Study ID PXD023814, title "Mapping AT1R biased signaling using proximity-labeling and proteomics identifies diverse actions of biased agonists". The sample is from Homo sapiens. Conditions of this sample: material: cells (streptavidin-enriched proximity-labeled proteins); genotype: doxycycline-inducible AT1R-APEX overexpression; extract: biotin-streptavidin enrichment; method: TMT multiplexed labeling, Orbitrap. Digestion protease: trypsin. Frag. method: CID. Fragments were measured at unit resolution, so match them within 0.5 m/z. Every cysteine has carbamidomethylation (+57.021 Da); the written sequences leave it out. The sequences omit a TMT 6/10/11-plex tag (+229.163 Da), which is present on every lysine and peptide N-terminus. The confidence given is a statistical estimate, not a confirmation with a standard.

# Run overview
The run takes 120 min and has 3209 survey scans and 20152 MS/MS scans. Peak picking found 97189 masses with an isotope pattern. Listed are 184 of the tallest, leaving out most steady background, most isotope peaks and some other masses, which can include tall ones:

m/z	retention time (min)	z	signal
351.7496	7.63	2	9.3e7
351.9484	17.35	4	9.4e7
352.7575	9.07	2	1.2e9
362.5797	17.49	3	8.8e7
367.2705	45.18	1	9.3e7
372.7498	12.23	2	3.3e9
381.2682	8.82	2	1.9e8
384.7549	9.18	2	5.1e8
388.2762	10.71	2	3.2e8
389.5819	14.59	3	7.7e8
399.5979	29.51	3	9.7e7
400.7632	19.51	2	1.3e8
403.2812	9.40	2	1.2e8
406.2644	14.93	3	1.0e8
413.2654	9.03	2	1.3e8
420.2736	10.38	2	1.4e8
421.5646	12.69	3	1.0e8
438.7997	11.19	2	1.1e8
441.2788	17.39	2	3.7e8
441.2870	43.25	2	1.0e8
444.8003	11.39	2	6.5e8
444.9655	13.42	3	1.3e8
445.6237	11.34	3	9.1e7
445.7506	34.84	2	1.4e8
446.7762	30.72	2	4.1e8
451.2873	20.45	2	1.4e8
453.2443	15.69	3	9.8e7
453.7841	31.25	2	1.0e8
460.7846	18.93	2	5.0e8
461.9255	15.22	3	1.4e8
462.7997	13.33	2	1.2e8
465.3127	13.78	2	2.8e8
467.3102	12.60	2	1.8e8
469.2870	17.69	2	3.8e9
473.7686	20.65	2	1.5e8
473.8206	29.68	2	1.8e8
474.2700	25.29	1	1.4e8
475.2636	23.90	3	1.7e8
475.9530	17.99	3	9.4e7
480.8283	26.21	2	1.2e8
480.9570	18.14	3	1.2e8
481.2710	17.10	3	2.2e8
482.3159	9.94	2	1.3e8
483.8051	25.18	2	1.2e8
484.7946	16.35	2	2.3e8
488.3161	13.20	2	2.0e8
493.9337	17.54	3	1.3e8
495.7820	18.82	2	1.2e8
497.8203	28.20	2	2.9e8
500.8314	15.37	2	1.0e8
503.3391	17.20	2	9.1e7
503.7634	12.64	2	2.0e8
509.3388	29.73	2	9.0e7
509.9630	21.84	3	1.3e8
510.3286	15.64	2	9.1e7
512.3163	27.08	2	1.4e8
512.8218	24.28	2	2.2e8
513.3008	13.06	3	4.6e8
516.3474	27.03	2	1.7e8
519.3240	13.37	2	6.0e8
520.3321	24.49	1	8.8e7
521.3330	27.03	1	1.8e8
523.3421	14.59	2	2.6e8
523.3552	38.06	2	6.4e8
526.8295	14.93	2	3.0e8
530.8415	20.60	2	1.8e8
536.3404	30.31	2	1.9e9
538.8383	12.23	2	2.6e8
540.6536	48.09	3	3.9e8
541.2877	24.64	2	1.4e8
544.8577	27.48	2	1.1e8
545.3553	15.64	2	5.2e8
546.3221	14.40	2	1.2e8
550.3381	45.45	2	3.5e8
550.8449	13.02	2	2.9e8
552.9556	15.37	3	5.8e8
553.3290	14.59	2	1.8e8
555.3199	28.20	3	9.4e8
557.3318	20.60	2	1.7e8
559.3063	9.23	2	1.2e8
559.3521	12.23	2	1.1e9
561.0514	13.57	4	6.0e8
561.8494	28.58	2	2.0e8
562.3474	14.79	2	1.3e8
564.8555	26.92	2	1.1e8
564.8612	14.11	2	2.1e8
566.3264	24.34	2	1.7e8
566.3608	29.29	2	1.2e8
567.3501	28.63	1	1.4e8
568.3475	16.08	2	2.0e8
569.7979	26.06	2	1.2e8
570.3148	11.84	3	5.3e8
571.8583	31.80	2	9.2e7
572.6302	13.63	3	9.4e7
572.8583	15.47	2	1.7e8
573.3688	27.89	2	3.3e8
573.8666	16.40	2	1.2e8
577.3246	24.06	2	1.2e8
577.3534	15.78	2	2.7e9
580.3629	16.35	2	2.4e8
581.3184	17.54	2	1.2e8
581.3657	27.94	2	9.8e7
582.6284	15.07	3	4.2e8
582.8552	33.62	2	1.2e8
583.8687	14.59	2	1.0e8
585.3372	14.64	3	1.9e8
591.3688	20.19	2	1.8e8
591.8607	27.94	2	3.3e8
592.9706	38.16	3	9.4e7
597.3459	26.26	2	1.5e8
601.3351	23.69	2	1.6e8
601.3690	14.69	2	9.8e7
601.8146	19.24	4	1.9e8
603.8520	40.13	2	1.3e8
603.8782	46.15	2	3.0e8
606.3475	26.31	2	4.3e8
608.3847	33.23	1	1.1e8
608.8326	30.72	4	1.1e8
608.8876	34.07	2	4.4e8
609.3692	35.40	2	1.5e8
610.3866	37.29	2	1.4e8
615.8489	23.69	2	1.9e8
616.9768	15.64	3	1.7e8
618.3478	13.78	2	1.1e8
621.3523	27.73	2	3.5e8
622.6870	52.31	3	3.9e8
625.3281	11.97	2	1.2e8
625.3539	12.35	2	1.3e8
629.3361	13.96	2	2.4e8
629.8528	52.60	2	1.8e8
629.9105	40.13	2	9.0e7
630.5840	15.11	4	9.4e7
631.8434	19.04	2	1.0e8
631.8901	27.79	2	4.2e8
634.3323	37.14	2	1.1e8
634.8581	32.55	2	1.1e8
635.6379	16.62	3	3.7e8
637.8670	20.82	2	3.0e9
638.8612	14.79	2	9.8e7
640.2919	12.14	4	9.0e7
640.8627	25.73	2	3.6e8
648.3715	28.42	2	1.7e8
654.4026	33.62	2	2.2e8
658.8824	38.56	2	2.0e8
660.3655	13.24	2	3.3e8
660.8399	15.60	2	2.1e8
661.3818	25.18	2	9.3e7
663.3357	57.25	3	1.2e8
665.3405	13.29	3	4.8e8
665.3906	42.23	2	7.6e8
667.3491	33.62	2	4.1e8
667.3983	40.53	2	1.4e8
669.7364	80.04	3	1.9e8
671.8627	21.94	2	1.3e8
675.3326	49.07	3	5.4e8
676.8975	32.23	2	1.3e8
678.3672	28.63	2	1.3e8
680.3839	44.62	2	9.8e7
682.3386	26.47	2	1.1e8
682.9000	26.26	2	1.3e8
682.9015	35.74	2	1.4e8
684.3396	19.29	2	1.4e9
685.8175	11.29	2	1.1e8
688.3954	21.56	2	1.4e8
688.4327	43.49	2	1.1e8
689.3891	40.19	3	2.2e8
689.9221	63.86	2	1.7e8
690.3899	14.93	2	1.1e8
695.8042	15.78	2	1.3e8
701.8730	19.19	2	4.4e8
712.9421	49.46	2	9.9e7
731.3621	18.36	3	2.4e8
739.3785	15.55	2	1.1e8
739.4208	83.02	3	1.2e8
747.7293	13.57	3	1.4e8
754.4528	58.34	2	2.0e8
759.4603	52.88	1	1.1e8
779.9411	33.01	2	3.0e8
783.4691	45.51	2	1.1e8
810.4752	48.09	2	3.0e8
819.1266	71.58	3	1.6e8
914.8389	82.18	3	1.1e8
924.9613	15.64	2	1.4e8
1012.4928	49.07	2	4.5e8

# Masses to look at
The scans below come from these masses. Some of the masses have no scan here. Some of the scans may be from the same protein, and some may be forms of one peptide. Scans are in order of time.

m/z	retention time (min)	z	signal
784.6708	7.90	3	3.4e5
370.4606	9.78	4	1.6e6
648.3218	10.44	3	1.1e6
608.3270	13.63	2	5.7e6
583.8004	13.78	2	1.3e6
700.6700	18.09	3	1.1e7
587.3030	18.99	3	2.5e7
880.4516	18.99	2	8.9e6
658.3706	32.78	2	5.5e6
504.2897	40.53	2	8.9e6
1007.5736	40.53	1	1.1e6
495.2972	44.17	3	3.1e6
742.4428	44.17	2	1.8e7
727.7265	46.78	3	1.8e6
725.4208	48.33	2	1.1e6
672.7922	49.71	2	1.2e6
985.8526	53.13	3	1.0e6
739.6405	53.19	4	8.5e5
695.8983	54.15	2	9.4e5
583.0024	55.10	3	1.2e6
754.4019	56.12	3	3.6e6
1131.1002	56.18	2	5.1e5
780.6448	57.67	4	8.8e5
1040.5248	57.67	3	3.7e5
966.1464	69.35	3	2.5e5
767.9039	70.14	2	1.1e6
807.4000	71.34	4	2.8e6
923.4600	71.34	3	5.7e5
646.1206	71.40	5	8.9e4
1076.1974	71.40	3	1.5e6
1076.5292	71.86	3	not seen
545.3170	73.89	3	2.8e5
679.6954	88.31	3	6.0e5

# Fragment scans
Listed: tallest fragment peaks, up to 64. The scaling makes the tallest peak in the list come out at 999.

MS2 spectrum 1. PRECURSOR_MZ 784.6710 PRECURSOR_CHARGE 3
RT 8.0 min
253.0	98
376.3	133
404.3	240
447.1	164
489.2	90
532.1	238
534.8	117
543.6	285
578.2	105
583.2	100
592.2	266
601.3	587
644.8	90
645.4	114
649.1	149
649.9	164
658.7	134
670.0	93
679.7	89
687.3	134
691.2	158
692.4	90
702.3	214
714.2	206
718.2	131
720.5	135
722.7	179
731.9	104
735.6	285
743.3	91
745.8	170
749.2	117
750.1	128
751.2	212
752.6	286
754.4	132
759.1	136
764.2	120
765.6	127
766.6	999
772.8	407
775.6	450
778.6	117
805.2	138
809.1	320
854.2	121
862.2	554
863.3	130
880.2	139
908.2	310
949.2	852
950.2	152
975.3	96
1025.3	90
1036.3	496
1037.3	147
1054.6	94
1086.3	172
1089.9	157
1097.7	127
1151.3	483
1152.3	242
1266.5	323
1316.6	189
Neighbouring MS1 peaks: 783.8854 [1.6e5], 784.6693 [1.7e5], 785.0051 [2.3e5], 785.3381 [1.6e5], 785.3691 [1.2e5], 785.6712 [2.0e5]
Peaks accounted for: {"532.1": "y4", "645.4": "y5", "805.2": "y6", "862.2": "y7", "949.2": "y8", "1086.3": "y9", "543.6": "y9++", "601.3": "y10++", "658.7": "y11++", "722.7": "y12++", "772.8": "y13++", "670.0": "y17+++", "489.2": "b3", "649.1": "b4", "809.1": "b5", "908.2": "b6", "1036.3": "b7", "1151.3": "b8", "1266.5": "b9", "702.3": "b10++", "745.8": "b11++", "854.2": "b13++", "1025.3": "b16++", "880.2": "a6", "778.6": "p-H2O+++", "863.3": "y7 isotope", "950.2": "y8 isotope", "1037.3": "b7 isotope", "1152.3": "b8 isotope"}
Top candidate: DSGCCVQN[Deamidated]DHSGCIQTQR 95%
From: Inactive rhomboid protein 2 (RHBDF2, Q6PJF5)

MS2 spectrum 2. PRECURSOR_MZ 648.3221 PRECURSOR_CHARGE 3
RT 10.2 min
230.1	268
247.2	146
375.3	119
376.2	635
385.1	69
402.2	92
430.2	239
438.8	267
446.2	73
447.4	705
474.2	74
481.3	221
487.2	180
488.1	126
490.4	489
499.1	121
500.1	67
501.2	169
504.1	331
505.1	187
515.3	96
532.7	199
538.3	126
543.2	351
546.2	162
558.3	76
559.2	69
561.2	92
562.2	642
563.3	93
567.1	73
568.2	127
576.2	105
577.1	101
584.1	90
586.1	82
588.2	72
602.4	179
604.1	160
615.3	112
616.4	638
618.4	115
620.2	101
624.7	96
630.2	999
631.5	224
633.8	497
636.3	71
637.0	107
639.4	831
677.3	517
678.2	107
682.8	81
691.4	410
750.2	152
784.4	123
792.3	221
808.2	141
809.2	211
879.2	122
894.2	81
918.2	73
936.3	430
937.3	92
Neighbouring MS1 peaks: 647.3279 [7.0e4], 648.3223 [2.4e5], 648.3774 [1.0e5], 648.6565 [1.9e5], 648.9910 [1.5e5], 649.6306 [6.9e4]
Peaks accounted for: {"376.2": "y1", "562.2": "y3", "677.3": "y4", "792.3": "y5", "879.2": "y6", "936.3": "y7", "481.3": "b2", "538.3": "b3", "894.2": "b7", "447.4": "b7++", "504.1": "b8++", "532.7": "b9++", "576.2": "b10++", "633.8": "b11++", "691.4": "b12++", "784.4": "b14++", "588.2": "y10-H2O++", "567.1": "b10-H2O++", "624.7": "b11-H2O++", "563.3": "y3 isotope", "678.2": "y4 isotope", "937.3": "y7 isotope"}
Top candidate: NHGPDSGIGSDN[Deamidated]GEK 99%
From: Leucine-rich repeat and calponin homology domain-containing protein 2 (LRCH2, Q5VUJ6)

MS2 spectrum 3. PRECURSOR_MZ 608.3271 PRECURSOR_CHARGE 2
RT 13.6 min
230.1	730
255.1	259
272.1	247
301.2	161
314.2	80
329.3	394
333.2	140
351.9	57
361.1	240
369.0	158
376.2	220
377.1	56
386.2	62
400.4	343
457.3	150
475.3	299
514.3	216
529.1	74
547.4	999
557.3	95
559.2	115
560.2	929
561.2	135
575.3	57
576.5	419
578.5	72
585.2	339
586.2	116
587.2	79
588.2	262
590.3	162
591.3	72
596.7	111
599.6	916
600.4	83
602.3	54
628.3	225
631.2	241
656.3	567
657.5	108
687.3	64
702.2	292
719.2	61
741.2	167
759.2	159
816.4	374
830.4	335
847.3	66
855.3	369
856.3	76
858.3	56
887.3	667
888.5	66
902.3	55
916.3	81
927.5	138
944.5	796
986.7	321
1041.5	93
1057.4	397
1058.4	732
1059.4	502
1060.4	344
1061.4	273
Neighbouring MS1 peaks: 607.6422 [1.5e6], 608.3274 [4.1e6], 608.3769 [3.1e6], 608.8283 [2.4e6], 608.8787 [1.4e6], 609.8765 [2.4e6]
Peaks accounted for: {"272.1": "y2", "386.2": "y3", "514.3": "y4", "628.3": "y5", "741.2": "y6", "855.3": "y7", "361.1": "b1", "475.3": "b2", "588.2": "b3", "702.2": "b4", "830.4": "b5", "944.5": "b6", "1041.5": "b7", "255.1": "y2-NH3", "457.3": "b2-H2O", "927.5": "b6-NH3", "333.2": "a1", "560.2": "a3", "599.6": "p-H2O++", "856.3": "y7 isotope"}
Top candidate: MNLNQNPR 99%
From: Phosphatidylinositol 4-phosphate 5-kinase type-1 alpha (PIP5K1A, Q99755) (or a close relative)

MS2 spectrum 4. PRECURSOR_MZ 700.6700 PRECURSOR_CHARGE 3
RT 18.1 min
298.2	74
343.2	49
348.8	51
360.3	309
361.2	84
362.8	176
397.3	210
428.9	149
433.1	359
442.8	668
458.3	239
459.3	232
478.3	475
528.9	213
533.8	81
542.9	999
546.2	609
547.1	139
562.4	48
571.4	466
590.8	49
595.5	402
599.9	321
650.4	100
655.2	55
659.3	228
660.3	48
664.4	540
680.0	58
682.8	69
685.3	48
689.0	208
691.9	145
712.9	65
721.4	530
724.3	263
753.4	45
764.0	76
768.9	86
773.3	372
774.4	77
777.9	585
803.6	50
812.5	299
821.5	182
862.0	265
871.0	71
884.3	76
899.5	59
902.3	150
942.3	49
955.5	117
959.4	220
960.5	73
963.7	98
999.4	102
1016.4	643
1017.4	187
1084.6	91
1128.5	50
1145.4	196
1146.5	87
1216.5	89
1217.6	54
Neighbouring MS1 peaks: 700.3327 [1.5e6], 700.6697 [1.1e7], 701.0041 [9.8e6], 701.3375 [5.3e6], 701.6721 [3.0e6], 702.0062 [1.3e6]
Peaks accounted for: {"360.3": "y3", "546.2": "y5", "659.3": "y6", "773.3": "y7", "902.3": "y8", "959.4": "y9", "1016.4": "y10", "1145.4": "y11", "1216.5": "y12", "689.0": "y13++", "753.4": "y14++", "343.2": "b1", "458.3": "b2", "298.2": "b3++", "724.3": "b4", "362.8": "b4++", "884.3": "b5", "955.5": "b6", "478.3": "b6++", "542.9": "b7++", "571.4": "b8++", "599.9": "b9++", "664.4": "b10++", "721.4": "b11++", "777.9": "b12++", "821.5": "b13++", "899.5": "b15++", "963.7": "b16++", "999.4": "y10-NH3", "1128.5": "y11-NH3", "590.8": "b9-H2O++", "655.2": "b10-H2O++", "768.9": "b12-H2O++", "812.5": "b13-H2O++", "862.0": "b14-H2O++", "442.8": "b5++ or y8-H2O++", "361.2": "y3 isotope", "547.1": "y5 isotope", "660.3": "y6 isotope", "774.4": "y7 isotope", "960.5": "y9 isotope", "1017.4": "y10 isotope", "1146.5": "y11 isotope", "1217.6": "y12 isotope"}
Top candidate: LDHECAEGGENLSVGQR 99%
From: Multidrug resistance-associated protein 1 (ABCC1, P33527)

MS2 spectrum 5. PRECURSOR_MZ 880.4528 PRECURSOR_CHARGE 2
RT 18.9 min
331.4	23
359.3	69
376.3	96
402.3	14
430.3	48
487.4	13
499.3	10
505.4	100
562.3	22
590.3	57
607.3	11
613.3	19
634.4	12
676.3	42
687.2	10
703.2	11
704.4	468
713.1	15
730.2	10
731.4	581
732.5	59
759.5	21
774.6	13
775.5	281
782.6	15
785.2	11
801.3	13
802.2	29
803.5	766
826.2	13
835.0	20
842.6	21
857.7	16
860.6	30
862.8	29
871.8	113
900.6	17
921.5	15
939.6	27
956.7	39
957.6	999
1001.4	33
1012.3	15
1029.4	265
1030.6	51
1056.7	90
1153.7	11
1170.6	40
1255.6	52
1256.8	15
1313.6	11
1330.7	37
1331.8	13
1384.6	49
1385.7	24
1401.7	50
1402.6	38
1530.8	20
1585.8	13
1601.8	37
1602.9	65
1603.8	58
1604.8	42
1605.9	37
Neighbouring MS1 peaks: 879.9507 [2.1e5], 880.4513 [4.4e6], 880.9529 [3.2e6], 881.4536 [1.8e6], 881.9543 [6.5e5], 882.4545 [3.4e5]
Peaks accounted for: {"376.3": "y1", "505.4": "y2", "731.4": "y4", "860.6": "y5", "957.6": "y6", "1056.7": "y7", "1170.6": "y8", "1330.7": "y9", "1401.7": "y10", "430.3": "b2", "590.3": "b3", "704.4": "b4", "803.5": "b5", "1029.4": "b7", "1255.6": "b9", "842.6": "y5-H2O", "939.6": "y6-H2O", "331.4": "a1", "562.3": "a3", "676.3": "a4", "775.5": "a5", "871.8": "p-H2O++", "732.5": "y4 isotope", "1331.8": "y9 isotope", "1402.6": "y10 isotope"}
Top candidate: EACNVPEPEEK 99%
From: Ras GTPase-activating-like protein IQGAP2 (IQGAP2, Q13576)

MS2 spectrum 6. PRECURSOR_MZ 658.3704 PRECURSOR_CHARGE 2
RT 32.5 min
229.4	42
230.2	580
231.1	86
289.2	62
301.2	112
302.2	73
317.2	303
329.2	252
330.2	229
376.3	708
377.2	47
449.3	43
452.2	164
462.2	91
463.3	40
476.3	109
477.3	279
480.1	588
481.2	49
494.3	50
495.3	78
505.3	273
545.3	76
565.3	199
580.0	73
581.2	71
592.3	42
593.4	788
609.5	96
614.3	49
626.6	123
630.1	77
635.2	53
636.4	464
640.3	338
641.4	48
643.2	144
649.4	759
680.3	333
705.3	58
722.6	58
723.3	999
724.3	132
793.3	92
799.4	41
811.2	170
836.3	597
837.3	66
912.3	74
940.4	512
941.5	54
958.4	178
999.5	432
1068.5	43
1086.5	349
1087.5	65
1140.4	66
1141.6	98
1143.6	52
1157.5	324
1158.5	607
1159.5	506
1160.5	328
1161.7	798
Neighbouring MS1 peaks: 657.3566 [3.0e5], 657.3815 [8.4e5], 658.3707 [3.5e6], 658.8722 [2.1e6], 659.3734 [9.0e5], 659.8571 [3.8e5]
Peaks accounted for: {"376.3": "y1", "505.3": "y2", "636.4": "y3", "723.3": "y4", "836.3": "y5", "999.5": "y6", "317.2": "b1", "480.1": "b2", "593.4": "b3", "680.3": "b4", "811.2": "b5", "940.4": "b6", "705.3": "y4-H2O", "462.2": "b2-H2O", "793.3": "b5-H2O", "289.2": "a1", "452.2": "a2", "565.3": "a3", "649.4": "p-H2O++", "377.2": "y1 isotope", "481.2": "b2 isotope", "724.3": "y4 isotope", "837.3": "y5 isotope", "941.5": "b6 isotope"}
Top candidate: SYLSMEK 99%
From: Methylcrotonoyl-CoA carboxylase subunit alpha, mitochondrial (MCCC1, Q96RQ3)

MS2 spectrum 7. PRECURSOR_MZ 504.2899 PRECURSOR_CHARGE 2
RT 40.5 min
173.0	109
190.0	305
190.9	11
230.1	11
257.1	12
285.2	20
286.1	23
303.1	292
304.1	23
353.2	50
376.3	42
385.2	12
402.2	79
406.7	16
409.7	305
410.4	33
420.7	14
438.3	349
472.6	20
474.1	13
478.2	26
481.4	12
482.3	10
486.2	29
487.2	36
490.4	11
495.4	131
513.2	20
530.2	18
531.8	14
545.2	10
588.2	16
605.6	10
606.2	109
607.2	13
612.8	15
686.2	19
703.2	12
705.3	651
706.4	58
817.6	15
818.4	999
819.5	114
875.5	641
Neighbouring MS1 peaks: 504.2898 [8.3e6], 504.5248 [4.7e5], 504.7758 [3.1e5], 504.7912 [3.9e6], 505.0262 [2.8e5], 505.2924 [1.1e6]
Peaks accounted for: {"190.0": "y2", "402.2": "y4", "478.2": "b2", "606.2": "b3", "705.3": "b4", "818.4": "b5", "875.5": "b6", "173.0": "y2-NH3", "285.2": "y3-H2O", "286.1": "y3-NH3", "303.1": "y3 or a1", "495.4": "p-H2O++", "607.2": "b3 isotope", "706.4": "b4 isotope", "819.5": "b5 isotope"}
Top candidate: TFQVLGN 99%
From: Methylcrotonoyl-CoA carboxylase subunit alpha, mitochondrial (MCCC1, Q96RQ3)

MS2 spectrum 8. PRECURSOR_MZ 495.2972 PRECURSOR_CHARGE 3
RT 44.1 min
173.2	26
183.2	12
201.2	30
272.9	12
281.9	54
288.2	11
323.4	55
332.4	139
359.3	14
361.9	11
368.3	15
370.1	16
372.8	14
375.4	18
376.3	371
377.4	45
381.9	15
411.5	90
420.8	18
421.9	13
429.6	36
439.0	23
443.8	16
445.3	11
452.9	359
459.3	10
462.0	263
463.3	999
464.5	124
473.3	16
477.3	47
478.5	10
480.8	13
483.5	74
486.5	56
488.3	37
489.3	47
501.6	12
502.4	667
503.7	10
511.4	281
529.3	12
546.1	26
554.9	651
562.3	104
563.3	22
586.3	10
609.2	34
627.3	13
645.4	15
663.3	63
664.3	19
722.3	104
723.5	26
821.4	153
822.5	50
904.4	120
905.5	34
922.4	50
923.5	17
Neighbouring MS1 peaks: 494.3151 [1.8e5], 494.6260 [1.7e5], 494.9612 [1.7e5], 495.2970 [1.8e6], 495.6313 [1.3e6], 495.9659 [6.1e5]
Peaks accounted for: {"376.3": "y1", "463.3": "y2", "562.3": "y3", "281.9": "y3++", "663.3": "y4", "332.4": "y4++", "609.2": "b3", "722.3": "b4", "821.4": "b5", "411.5": "b5++", "922.4": "b6", "462.0": "b6++", "511.4": "b7++", "554.9": "b8++", "904.4": "b6-H2O", "452.9": "b6-H2O++", "502.4": "b7-H2O++", "489.3": "p-H2O+++", "377.4": "y1 isotope", "464.5": "y2 isotope", "563.3": "y3 isotope", "664.3": "y4 isotope", "723.5": "b4 isotope", "822.5": "b5 isotope", "905.5": "b6-H2O isotope", "923.5": "b6 isotope"}
Top candidate: YTDLVTVSK 99%
From: Ras GTPase-activating-like protein IQGAP2 (IQGAP2, Q13576)

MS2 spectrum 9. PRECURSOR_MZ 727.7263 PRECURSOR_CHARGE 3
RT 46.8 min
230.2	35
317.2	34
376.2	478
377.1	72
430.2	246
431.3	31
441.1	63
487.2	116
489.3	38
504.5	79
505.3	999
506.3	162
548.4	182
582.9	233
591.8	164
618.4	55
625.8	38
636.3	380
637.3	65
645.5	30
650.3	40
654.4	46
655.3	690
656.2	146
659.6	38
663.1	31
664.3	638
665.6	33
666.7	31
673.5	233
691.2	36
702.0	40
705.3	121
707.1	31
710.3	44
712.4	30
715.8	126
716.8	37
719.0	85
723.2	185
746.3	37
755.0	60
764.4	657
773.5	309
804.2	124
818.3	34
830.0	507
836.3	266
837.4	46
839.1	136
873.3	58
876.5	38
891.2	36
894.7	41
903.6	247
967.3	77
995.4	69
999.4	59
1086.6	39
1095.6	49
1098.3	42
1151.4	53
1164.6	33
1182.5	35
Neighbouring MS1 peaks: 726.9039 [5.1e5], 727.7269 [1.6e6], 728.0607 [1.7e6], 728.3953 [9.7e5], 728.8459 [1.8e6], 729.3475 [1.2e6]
Compared with scan 6, the neutral mass is about 865.43 Da heavier. Recurring here: scan 6's b1, y1, y2, y3, y4, y5 and y6.
Peaks accounted for: {"376.2": "y1", "505.3": "y2", "636.3": "y3", "723.2": "y4", "836.3": "y5", "999.4": "y6", "1086.6": "y7", "715.8": "y10++", "876.5": "y14++", "317.2": "b1", "430.2": "b2", "487.2": "b3", "655.3": "b5", "967.3": "b8", "1095.6": "b9", "548.4": "b9++", "1182.5": "b10", "591.8": "b10++", "673.5": "b11++", "773.5": "b13++", "903.6": "b15++", "618.4": "y3-H2O", "705.3": "y4-H2O", "818.3": "y5-H2O", "582.9": "b10-H2O++", "664.3": "b11-H2O++", "830.0": "b14-H2O++", "764.4": "y11++ or b13-H2O++", "839.1": "b14++ or y13-H2O++", "377.1": "y1 isotope", "431.3": "b2 isotope", "506.3": "y2 isotope", "656.2": "b5 isotope", "837.4": "y5 isotope"}
Top candidate: SIGPAPSQQSYLSMEK 99%
From: Methylcrotonoyl-CoA carboxylase subunit alpha, mitochondrial (MCCC1, Q96RQ3)

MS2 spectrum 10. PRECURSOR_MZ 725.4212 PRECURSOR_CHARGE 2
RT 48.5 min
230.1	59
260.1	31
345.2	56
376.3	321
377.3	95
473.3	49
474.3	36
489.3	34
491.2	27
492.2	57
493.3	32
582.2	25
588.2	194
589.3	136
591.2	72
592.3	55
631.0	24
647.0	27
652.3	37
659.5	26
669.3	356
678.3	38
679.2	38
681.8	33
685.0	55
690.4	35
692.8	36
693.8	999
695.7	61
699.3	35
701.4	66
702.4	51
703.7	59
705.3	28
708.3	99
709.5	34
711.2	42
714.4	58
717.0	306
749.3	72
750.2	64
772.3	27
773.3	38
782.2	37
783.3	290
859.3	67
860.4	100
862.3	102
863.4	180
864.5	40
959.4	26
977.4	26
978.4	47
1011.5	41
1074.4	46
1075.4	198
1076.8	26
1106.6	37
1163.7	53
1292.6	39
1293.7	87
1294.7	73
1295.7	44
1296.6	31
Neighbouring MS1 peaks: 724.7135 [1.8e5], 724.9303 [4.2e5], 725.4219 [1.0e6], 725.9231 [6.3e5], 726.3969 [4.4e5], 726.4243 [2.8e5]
Peaks accounted for: {"376.3": "y1", "491.2": "y2", "588.2": "y3", "701.4": "y4", "772.3": "y5", "859.3": "y6", "345.2": "b1", "492.2": "b2", "591.2": "b3", "678.3": "b4", "749.3": "b5", "862.3": "b6", "959.4": "b7", "1074.4": "b8", "377.3": "y1 isotope"}
Top candidate: DFVSALPDK 99%
From: Multidrug resistance-associated protein 1 (ABCC1, P33527)

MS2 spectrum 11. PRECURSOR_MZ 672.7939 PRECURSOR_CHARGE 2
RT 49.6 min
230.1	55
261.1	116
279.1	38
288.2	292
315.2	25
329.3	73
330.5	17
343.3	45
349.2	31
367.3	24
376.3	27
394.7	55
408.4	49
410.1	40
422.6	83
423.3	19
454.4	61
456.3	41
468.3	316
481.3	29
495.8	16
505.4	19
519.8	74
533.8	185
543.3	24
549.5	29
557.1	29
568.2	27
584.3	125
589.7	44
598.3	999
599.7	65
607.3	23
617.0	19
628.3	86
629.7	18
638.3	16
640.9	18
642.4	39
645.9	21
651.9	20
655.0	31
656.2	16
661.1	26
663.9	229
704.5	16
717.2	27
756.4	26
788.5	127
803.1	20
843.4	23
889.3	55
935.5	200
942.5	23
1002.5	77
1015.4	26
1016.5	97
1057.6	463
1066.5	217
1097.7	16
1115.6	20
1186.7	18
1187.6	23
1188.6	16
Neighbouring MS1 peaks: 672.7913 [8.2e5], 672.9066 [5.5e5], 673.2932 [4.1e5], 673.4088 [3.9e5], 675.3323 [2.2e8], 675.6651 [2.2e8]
Peaks accounted for: {"279.1": "y2", "410.1": "y3", "717.2": "y5", "367.3": "b1", "481.3": "b2", "628.3": "b3", "788.5": "b4", "935.5": "b5", "468.3": "b5++", "1066.5": "b6", "533.8": "b6++", "598.3": "b7++", "261.1": "y2-H2O", "663.9": "p-H2O++"}
Top candidate: HNFCFMEM 99%
From: Methylcrotonoyl-CoA carboxylase subunit alpha, mitochondrial (MCCC1, Q96RQ3)

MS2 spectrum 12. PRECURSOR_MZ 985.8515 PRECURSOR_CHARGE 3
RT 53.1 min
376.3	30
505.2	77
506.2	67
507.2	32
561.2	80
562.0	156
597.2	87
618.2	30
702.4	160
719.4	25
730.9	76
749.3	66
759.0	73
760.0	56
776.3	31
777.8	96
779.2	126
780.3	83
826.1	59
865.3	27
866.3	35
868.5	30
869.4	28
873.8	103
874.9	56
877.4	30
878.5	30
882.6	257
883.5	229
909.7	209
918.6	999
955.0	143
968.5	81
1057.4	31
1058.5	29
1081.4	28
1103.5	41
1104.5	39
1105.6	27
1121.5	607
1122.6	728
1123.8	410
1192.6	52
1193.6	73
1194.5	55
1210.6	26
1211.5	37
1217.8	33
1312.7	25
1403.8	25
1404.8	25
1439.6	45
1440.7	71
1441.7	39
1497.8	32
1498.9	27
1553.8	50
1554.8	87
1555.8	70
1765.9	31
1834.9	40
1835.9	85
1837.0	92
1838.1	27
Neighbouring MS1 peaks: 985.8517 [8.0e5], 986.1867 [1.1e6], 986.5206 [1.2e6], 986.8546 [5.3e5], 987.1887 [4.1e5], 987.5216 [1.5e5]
Peaks accounted for: {"376.3": "y1", "505.2": "y2", "618.2": "y3", "719.4": "y4", "776.3": "y5", "877.4": "y6", "1121.5": "y8", "561.2": "y8++", "597.2": "y9++", "759.0": "y13++", "779.2": "b5", "866.3": "b6", "1210.6": "b9", "1439.6": "b11", "1553.8": "b13", "777.8": "b13++", "826.1": "b14++", "882.6": "b15++", "1834.9": "b16", "1103.5": "y8-H2O", "1193.6": "b9-NH3", "873.8": "y15++ or b15-H2O++", "780.3": "b5 isotope", "1194.5": "b9-NH3 isotope"}
Top candidate: YLSSVSSQETQGGPLAPM[Oxidation]TGTIEK 99%
From: Methylcrotonoyl-CoA carboxylase subunit alpha, mitochondrial (MCCC1, Q96RQ3)

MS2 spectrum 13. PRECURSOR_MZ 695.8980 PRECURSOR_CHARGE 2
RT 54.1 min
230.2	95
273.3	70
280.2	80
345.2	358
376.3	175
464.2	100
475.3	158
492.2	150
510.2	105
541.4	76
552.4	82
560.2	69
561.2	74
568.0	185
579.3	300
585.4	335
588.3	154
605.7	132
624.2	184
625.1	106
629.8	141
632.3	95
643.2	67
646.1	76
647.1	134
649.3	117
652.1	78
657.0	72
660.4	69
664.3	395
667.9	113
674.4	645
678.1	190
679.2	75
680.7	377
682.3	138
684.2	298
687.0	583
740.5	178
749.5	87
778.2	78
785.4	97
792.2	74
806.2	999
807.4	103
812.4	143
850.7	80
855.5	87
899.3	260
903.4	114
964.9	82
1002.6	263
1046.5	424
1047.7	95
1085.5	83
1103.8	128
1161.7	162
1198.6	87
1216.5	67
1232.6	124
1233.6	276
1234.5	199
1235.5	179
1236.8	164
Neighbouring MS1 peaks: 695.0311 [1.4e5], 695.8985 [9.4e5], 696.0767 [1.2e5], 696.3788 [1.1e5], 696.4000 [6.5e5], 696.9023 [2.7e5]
Peaks accounted for: {"585.4": "y5", "812.4": "y7", "1046.5": "y9", "345.2": "b1", "492.2": "b2", "579.3": "b3", "806.2": "b5", "903.4": "b6", "1002.6": "b7", "1216.5": "b9", "561.2": "b3-H2O", "674.4": "b4-H2O", "1085.5": "b8-H2O", "1198.6": "b9-H2O", "464.2": "a2", "664.3": "a4", "687.0": "p-H2O++", "807.4": "b5 isotope", "1047.7": "y9 isotope"}
Top candidate: DFSINPVTLR 99%
From: High affinity cGMP-specific 3',5'-cyclic phosphodiesterase 9A (PDE9A, O76083)

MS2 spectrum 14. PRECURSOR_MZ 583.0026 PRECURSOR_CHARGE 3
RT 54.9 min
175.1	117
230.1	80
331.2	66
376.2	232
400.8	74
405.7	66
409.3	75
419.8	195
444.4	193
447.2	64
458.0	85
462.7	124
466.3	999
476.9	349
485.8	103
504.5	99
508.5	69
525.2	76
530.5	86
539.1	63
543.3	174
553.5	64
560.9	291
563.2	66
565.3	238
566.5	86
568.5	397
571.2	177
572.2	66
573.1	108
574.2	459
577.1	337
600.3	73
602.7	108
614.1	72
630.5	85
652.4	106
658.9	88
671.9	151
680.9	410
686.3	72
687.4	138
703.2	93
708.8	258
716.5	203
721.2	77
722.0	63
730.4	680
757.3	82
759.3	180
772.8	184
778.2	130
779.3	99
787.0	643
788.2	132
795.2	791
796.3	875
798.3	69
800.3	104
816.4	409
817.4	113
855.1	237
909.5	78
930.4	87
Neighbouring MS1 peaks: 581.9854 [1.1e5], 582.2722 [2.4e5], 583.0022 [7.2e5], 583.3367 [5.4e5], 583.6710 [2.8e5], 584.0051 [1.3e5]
Peaks accounted for: no ion series assigned
Top candidate: none found

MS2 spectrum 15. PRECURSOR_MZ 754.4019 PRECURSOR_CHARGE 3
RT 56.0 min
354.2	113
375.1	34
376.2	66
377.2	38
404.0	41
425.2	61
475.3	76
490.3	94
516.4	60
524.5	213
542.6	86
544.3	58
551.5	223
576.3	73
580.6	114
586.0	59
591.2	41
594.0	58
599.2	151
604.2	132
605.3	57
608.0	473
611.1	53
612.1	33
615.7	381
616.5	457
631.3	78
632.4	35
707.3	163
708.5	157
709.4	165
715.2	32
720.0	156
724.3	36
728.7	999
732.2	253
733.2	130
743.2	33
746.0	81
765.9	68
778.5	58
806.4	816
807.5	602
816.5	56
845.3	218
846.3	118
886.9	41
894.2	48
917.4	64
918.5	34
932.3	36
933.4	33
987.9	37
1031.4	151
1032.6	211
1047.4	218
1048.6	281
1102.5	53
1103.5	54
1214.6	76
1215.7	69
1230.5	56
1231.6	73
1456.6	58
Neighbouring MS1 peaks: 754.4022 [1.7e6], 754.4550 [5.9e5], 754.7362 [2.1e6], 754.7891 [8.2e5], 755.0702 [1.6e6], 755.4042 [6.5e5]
Peaks accounted for: {"375.1": "y3", "490.3": "y4", "604.2": "y5", "732.2": "y6", "845.3": "y7", "1031.4": "y8", "1102.5": "y9", "551.5": "y9++", "728.7": "y12++", "544.3": "b4", "707.3": "b5", "354.2": "b5++", "806.4": "b6", "580.6": "b9++", "715.2": "y6-NH3", "615.7": "y10++ or b10++", "605.3": "y5 isotope", "733.2": "y6 isotope", "846.3": "y7 isotope"}
Top candidate: GSVAYVPQQAWIQNDSLR 99%
From: Multidrug resistance-associated protein 1 (ABCC1, P33527)

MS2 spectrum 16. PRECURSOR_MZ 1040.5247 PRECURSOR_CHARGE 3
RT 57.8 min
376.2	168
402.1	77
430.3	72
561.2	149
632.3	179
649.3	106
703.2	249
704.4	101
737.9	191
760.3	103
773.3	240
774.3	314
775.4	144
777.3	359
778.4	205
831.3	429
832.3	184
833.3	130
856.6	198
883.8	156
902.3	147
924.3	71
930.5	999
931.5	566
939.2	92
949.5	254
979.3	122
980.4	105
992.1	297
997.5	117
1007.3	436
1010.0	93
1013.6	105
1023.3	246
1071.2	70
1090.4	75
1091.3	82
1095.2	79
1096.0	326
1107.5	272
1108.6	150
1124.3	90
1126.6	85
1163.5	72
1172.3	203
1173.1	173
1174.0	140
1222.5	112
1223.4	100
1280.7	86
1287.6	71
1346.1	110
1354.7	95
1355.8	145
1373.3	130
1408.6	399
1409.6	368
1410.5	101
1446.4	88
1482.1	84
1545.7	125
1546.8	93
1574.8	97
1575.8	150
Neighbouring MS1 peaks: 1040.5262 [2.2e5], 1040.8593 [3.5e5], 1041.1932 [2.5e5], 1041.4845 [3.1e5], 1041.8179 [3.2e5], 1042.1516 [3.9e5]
Peaks accounted for: {"376.2": "y1", "649.3": "y3", "777.3": "y4", "979.3": "y6", "1107.5": "y7", "1222.5": "y8", "1408.6": "y10", "1545.7": "y11", "773.3": "y11++", "883.8": "y13++", "997.5": "y15++", "1096.0": "y17++", "1346.1": "y23++", "430.3": "b2", "561.2": "b3", "703.2": "b5", "774.3": "b6", "831.3": "b7", "930.5": "b8", "1126.6": "b10", "1354.7": "b12", "1574.8": "b14", "856.6": "b15++", "949.5": "b17++", "1007.3": "b18++", "1071.2": "b19++", "1172.3": "b21++", "760.3": "y4-NH3", "1090.4": "y7-NH3", "402.1": "a2", "704.4": "b5 isotope", "775.4": "b6 isotope", "778.4": "y4 isotope", "832.3": "b7 isotope", "931.5": "b8 isotope", "1108.6": "y7 isotope", "1223.4": "y8 isotope", "1409.6": "y10 isotope", "1546.8": "y11 isotope"}
Top candidate: SIMAAAGVPVVEGYHGEDQSDQCLK 99%
From: Methylcrotonoyl-CoA carboxylase subunit alpha, mitochondrial (MCCC1, Q96RQ3)

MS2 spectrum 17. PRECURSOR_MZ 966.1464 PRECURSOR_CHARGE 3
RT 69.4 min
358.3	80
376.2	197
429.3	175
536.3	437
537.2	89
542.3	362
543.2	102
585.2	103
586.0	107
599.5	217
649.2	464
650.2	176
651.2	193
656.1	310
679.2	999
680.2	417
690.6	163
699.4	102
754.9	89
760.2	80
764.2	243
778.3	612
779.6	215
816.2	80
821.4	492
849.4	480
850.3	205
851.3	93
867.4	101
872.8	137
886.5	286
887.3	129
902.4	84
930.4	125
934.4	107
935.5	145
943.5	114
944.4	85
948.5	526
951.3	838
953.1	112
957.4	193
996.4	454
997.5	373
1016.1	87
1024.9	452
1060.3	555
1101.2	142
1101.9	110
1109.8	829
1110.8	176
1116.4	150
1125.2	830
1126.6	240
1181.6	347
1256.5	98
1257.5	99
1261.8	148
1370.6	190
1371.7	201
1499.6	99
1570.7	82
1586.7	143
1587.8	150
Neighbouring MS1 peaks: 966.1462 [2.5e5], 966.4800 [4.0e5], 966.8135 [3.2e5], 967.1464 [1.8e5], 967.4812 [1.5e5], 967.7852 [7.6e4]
Peaks accounted for: {"376.2": "y1", "536.3": "y2", "649.2": "y3", "778.3": "y4", "849.4": "y5", "996.4": "y6", "1256.5": "y8", "1370.6": "y9", "1499.6": "y10", "1586.7": "y11", "1109.8": "y17++", "429.3": "b2", "542.3": "b3", "679.2": "b4", "599.5": "b9++", "656.1": "b10++", "699.4": "b11++", "764.2": "b12++", "821.4": "b13++", "886.5": "b14++", "951.3": "b15++", "1024.9": "b16++", "1060.3": "b17++", "760.2": "y4-H2O", "943.5": "y14-H2O++", "754.9": "b12-H2O++", "358.3": "b1 or y1-H2O", "537.2": "y2 isotope", "543.2": "b3 isotope", "650.2": "y3 isotope", "680.2": "b4 isotope", "1371.7": "y9 isotope", "1587.8": "y11 isotope"}
Top candidate: QAIHPGCGFLSENMEFAELCK 99%
From: Methylcrotonoyl-CoA carboxylase subunit alpha, mitochondrial (MCCC1, Q96RQ3)

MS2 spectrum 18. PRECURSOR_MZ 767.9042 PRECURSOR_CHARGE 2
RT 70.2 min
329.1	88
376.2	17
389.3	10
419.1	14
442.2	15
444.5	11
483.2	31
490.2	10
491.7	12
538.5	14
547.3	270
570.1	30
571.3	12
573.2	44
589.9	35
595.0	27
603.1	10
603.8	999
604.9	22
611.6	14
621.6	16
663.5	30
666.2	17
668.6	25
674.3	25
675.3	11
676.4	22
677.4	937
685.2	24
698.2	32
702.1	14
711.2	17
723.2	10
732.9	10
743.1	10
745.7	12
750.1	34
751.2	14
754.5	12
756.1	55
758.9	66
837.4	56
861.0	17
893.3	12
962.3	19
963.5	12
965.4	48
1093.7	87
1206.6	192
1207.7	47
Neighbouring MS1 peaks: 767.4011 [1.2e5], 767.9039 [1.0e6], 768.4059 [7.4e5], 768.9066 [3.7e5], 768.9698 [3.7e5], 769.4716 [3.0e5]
Peaks accounted for: {"329.1": "y2", "570.1": "y4", "698.2": "y5", "573.2": "b3", "674.3": "b4", "837.4": "b5", "965.4": "b6", "1093.7": "b7", "1206.6": "b8", "758.9": "p-H2O++", "571.3": "y4 isotope", "675.3": "b4 isotope", "1207.7": "b8 isotope"}
Top candidate: TLETYQQLFY 99%
From: Ras GTPase-activating-like protein IQGAP2 (IQGAP2, Q13576)

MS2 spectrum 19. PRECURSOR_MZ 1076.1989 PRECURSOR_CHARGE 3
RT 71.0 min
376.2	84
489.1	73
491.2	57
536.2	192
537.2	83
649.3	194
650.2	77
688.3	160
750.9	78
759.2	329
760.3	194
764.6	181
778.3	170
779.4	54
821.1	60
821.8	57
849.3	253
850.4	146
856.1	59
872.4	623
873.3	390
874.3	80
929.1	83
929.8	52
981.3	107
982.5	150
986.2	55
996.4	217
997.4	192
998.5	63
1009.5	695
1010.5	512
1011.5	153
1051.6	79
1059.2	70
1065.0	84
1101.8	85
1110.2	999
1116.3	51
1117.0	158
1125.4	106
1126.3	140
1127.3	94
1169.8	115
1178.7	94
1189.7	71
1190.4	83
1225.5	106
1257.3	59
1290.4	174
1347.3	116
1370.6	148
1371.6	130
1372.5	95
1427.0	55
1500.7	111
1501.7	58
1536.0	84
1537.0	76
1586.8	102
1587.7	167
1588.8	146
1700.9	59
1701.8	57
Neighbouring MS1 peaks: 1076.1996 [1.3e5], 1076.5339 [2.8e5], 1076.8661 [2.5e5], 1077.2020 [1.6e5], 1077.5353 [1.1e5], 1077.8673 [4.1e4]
Relative to scan 17, the neutral mass is about 330.16 Da heavier. Shared peaks include scan 17's y1, y2, y3, y4, y5, y6, y9 and y11. Shifted by that mass, divided by the ion's charge: scan 17's b2 to 759.2 (b6 here), b3 to 872.4 (b7 here), b4 to 1009.5 (b8 here), b9++ to 764.6 (b13++ here), b10++ to 821.1 (b14++ here).
Peaks accounted for: {"376.2": "y1", "536.2": "y2", "649.3": "y3", "778.3": "y4", "849.3": "y5", "996.4": "y6", "1125.4": "y7", "1370.6": "y9", "1586.8": "y11", "489.1": "b3", "688.3": "b5", "759.2": "b6", "872.4": "b7", "1009.5": "b8", "764.6": "b13++", "821.1": "b14++", "929.1": "b16++", "1051.6": "b18++", "1189.7": "b20++", "1225.5": "b21++ or y19-H2O++", "537.2": "y2 isotope", "650.2": "y3 isotope", "779.4": "y4 isotope", "873.3": "b7 isotope", "1010.5": "b8 isotope", "1371.6": "y9 isotope"}
Top candidate: TSAAQAIHPGCGFLSENMEFAELCK 99%
From: Methylcrotonoyl-CoA carboxylase subunit alpha, mitochondrial (MCCC1, Q96RQ3)

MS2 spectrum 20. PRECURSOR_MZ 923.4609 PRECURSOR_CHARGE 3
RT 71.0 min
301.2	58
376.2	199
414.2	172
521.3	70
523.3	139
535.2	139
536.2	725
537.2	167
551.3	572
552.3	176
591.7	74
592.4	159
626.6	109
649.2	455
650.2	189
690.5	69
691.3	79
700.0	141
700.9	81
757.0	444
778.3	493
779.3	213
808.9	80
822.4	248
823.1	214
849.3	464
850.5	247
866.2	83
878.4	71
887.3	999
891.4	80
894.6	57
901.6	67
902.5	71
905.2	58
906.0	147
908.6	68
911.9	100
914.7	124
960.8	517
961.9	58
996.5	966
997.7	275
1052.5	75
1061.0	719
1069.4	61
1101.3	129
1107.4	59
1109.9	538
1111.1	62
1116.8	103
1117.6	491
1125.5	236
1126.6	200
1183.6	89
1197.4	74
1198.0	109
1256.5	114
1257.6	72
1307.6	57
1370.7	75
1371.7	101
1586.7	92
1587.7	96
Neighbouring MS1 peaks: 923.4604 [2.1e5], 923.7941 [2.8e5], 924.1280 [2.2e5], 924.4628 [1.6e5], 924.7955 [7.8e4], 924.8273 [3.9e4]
Relative to scan 17, the neutral mass is about 128.06 Da lighter. Recurring here: scan 17's y3, y4, y5, y6, y8, y9, y11 and y17++. Shifted by that mass, divided by the ion's charge: scan 17's b2 to 301.2 (b1 here), b3 to 414.2 (b2 here), b4 to 551.3 (b3 here), b9++ to 535.2 (b8++ here), b10++ to 591.7 (b9++ here).
Peaks accounted for: {"376.2": "y1", "536.2": "y2", "649.2": "y3", "778.3": "y4", "849.3": "y5", "996.5": "y6", "1125.5": "y7", "1256.5": "y8", "1370.7": "y9", "1586.7": "y11", "1061.0": "y16++", "1109.9": "y17++", "301.2": "b1", "414.2": "b2", "551.3": "b3", "1069.4": "b8", "535.2": "b8++", "591.7": "b9++", "700.0": "b11++", "757.0": "b12++", "822.4": "b13++", "887.3": "b14++", "960.8": "b15++", "1116.8": "b18++", "1107.4": "y7-H2O", "523.3": "a3", "537.2": "y2 isotope", "552.3": "b3 isotope", "650.2": "y3 isotope", "779.3": "y4 isotope", "1126.6": "y7 isotope", "1257.6": "y8 isotope", "1587.7": "y11 isotope"}
Top candidate: AIHPGCGFLSENMEFAELCK 99%
From: Methylcrotonoyl-CoA carboxylase subunit alpha, mitochondrial (MCCC1, Q96RQ3)

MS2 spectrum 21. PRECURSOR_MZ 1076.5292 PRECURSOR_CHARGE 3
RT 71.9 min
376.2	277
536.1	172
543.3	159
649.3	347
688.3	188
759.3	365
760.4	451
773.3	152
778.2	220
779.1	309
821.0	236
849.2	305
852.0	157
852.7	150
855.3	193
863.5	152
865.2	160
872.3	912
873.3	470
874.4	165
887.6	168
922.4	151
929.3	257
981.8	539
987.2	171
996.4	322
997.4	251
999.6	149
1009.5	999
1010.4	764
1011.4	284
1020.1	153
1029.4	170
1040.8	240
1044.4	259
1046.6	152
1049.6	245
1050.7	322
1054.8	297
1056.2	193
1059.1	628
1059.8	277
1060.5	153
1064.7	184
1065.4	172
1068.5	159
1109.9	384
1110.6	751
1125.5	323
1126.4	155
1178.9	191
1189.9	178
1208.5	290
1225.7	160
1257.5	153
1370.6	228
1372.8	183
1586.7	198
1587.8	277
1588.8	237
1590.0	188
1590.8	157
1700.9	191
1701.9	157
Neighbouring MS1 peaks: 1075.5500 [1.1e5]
Peaks accounted for: {"376.2": "y1", "536.1": "y2", "649.3": "y3", "778.2": "y4", "849.2": "y5", "996.4": "y6", "1125.5": "y7", "1370.6": "y9", "1586.7": "y11", "1109.9": "y17++", "688.3": "b5", "759.3": "b6", "872.3": "b7", "1009.5": "b8", "821.0": "b14++", "929.3": "b16++", "1189.9": "b20++", "855.3": "b15-H2O++ or b7-NH3", "873.3": "b7 isotope", "997.4": "y6 isotope", "1010.4": "b8 isotope", "1126.4": "y7 isotope"}
Top candidate: TSAAQAIHPGCGFLSENMEFAELCK isolated at M+1 60% or TSAAQAIHPGCGFLSEN[Deamidated]MEFAELCK 10%
The 1 Da shift has two readings: isotope or deamidation.
From: Methylcrotonoyl-CoA carboxylase subunit alpha, mitochondrial (MCCC1, Q96RQ3), if the peptide is right

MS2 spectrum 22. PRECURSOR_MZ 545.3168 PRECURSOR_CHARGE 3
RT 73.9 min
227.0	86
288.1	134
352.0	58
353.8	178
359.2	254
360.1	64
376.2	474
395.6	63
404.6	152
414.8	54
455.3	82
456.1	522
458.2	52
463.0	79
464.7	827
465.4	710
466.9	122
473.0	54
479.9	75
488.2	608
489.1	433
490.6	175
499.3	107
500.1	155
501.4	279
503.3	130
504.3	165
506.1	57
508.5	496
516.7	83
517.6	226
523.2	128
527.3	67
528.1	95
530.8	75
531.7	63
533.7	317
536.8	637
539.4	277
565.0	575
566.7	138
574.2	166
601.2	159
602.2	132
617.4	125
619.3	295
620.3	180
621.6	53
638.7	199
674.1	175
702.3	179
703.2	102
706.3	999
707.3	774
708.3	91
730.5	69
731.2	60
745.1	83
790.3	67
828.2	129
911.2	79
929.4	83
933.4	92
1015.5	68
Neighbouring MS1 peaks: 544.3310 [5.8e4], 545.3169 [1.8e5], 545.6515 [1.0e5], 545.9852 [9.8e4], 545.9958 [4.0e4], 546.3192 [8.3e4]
Peaks accounted for: {"288.1": "y2", "359.2": "y3", "488.2": "y4", "601.2": "y5", "702.3": "y6", "464.7": "y8++", "565.0": "y10++", "506.1": "b2", "619.3": "b3", "706.3": "b4", "353.8": "b4++", "466.9": "b6++", "674.1": "b10++", "730.5": "b11++", "499.3": "y9-H2O++", "539.4": "p-H2O+++", "360.1": "y3 isotope", "703.2": "y6 isotope"}
Top candidate: YLLSPETIEALR 99%
From: High affinity cGMP-specific 3',5'-cyclic phosphodiesterase 9A (PDE9A, O76083)

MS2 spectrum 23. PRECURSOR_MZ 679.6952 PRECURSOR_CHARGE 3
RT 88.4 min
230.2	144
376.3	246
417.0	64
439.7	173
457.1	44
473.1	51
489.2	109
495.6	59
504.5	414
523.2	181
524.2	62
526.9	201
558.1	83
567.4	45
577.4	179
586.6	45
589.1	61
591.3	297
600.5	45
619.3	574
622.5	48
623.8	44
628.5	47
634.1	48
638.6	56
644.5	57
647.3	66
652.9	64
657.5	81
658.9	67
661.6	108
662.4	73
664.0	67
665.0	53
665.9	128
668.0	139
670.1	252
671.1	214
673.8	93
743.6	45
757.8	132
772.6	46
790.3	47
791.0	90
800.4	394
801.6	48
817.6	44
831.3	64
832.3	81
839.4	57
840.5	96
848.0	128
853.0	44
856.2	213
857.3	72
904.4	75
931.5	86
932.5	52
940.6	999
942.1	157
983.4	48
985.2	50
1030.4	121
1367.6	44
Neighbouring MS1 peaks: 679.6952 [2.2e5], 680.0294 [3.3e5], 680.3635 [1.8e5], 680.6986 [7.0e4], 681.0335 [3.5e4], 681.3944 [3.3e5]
Peaks accounted for: {"376.3": "y1", "523.2": "y2", "670.1": "y3", "856.2": "y4", "985.2": "y5", "619.3": "y7++", "791.0": "y10++", "848.0": "y11++", "457.1": "b2", "558.1": "b3", "800.4": "b5", "526.9": "b7++", "591.3": "b8++", "1367.6": "b9", "757.8": "b10++", "831.3": "b11++", "673.8": "p-H2O+++", "524.2": "y2 isotope", "801.6": "b5 isotope", "857.3": "y4 isotope"}
Top candidate: LNTLETEEWFFK with a sodium ion in place of a proton (+21.982 Da); the site is not settled 90%
From: Tyrosine-protein kinase Lyn (LYN, P07948)

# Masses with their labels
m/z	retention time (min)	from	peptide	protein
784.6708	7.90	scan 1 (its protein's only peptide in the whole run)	DSGCCVQN[Deamidated]DHSGCIQTQR	RHBDF2 (rests on one peptide)
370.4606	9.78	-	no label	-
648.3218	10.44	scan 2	NHGPDSGIGSDN[Deamidated]GEK	LRCH2
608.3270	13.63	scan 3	MNLNQNPR	PIP5K1A (or a close relative)
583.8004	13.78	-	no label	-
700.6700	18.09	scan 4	LDHECAEGGENLSVGQR	ABCC1
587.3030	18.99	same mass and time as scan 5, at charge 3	EACNVPEPEEK	IQGAP2
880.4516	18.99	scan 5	EACNVPEPEEK	IQGAP2
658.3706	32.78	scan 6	SYLSMEK	MCCC1
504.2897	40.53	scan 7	TFQVLGN	MCCC1
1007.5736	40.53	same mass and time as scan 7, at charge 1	TFQVLGN	MCCC1
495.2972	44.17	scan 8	YTDLVTVSK	IQGAP2
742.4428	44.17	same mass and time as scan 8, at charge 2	YTDLVTVSK	IQGAP2
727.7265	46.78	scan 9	SIGPAPSQQSYLSMEK	MCCC1
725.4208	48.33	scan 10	DFVSALPDK	ABCC1
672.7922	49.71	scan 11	HNFCFMEM	MCCC1
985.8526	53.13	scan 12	YLSSVSSQETQGGPLAPM[Oxidation]TGTIEK	MCCC1
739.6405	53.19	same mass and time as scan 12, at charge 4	YLSSVSSQETQGGPLAPM[Oxidation]TGTIEK	MCCC1
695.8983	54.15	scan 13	DFSINPVTLR	PDE9A
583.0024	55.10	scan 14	no label	-
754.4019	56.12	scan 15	GSVAYVPQQAWIQNDSLR	ABCC1
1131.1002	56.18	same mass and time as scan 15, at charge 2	GSVAYVPQQAWIQNDSLR	ABCC1
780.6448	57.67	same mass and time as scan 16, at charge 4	SIMAAAGVPVVEGYHGEDQSDQCLK	MCCC1
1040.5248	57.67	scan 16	SIMAAAGVPVVEGYHGEDQSDQCLK	MCCC1
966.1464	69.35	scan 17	QAIHPGCGFLSENMEFAELCK	MCCC1
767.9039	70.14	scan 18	TLETYQQLFY	IQGAP2
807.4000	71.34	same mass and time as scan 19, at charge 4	TSAAQAIHPGCGFLSENMEFAELCK	MCCC1
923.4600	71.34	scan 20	AIHPGCGFLSENMEFAELCK	MCCC1
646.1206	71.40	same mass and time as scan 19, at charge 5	TSAAQAIHPGCGFLSENMEFAELCK	MCCC1
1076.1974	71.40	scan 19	TSAAQAIHPGCGFLSENMEFAELCK	MCCC1
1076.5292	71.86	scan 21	TSAAQAIHPGCGFLSENMEFAELCK isolated at M+1 (uncertain)	MCCC1, if the peptide is right
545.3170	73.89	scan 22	YLLSPETIEALR	PDE9A
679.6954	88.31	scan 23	LNTLETEEWFFK plus a sodium ion in place of a proton (+21.982 Da), site not determined	LYN

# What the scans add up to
- Scans 4, 10 and 15: 3 peptides of Multidrug resistance-associated protein 1 (ABCC1, P33527). These scans cover residues 706-723 and 1410-1435 of its 1531 residues.
- Scans 5, 8 and 18: 3 peptides of Ras GTPase-activating-like protein IQGAP2 (IQGAP2, Q13576). These scans cover residues 881-890, 1181-1191 and 1197-1205 of its 1575 residues.
- Scans 6, 7, 9, 11, 12, 16, 17, 19 and 20: 9 peptides of Methylcrotonoyl-CoA carboxylase subunit alpha, mitochondrial (MCCC1, Q96RQ3). These scans cover residues 97-112, 119-143, 168-192, 329-336, 582-588 and 636-659 of its 725 residues. Scan 21 may belong here too.
- Scans 13 and 22: 2 peptides of High affinity cGMP-specific 3',5'-cyclic phosphodiesterase 9A (PDE9A, O76083). These scans cover residues 246-257 and 287-296 of its 593 residues.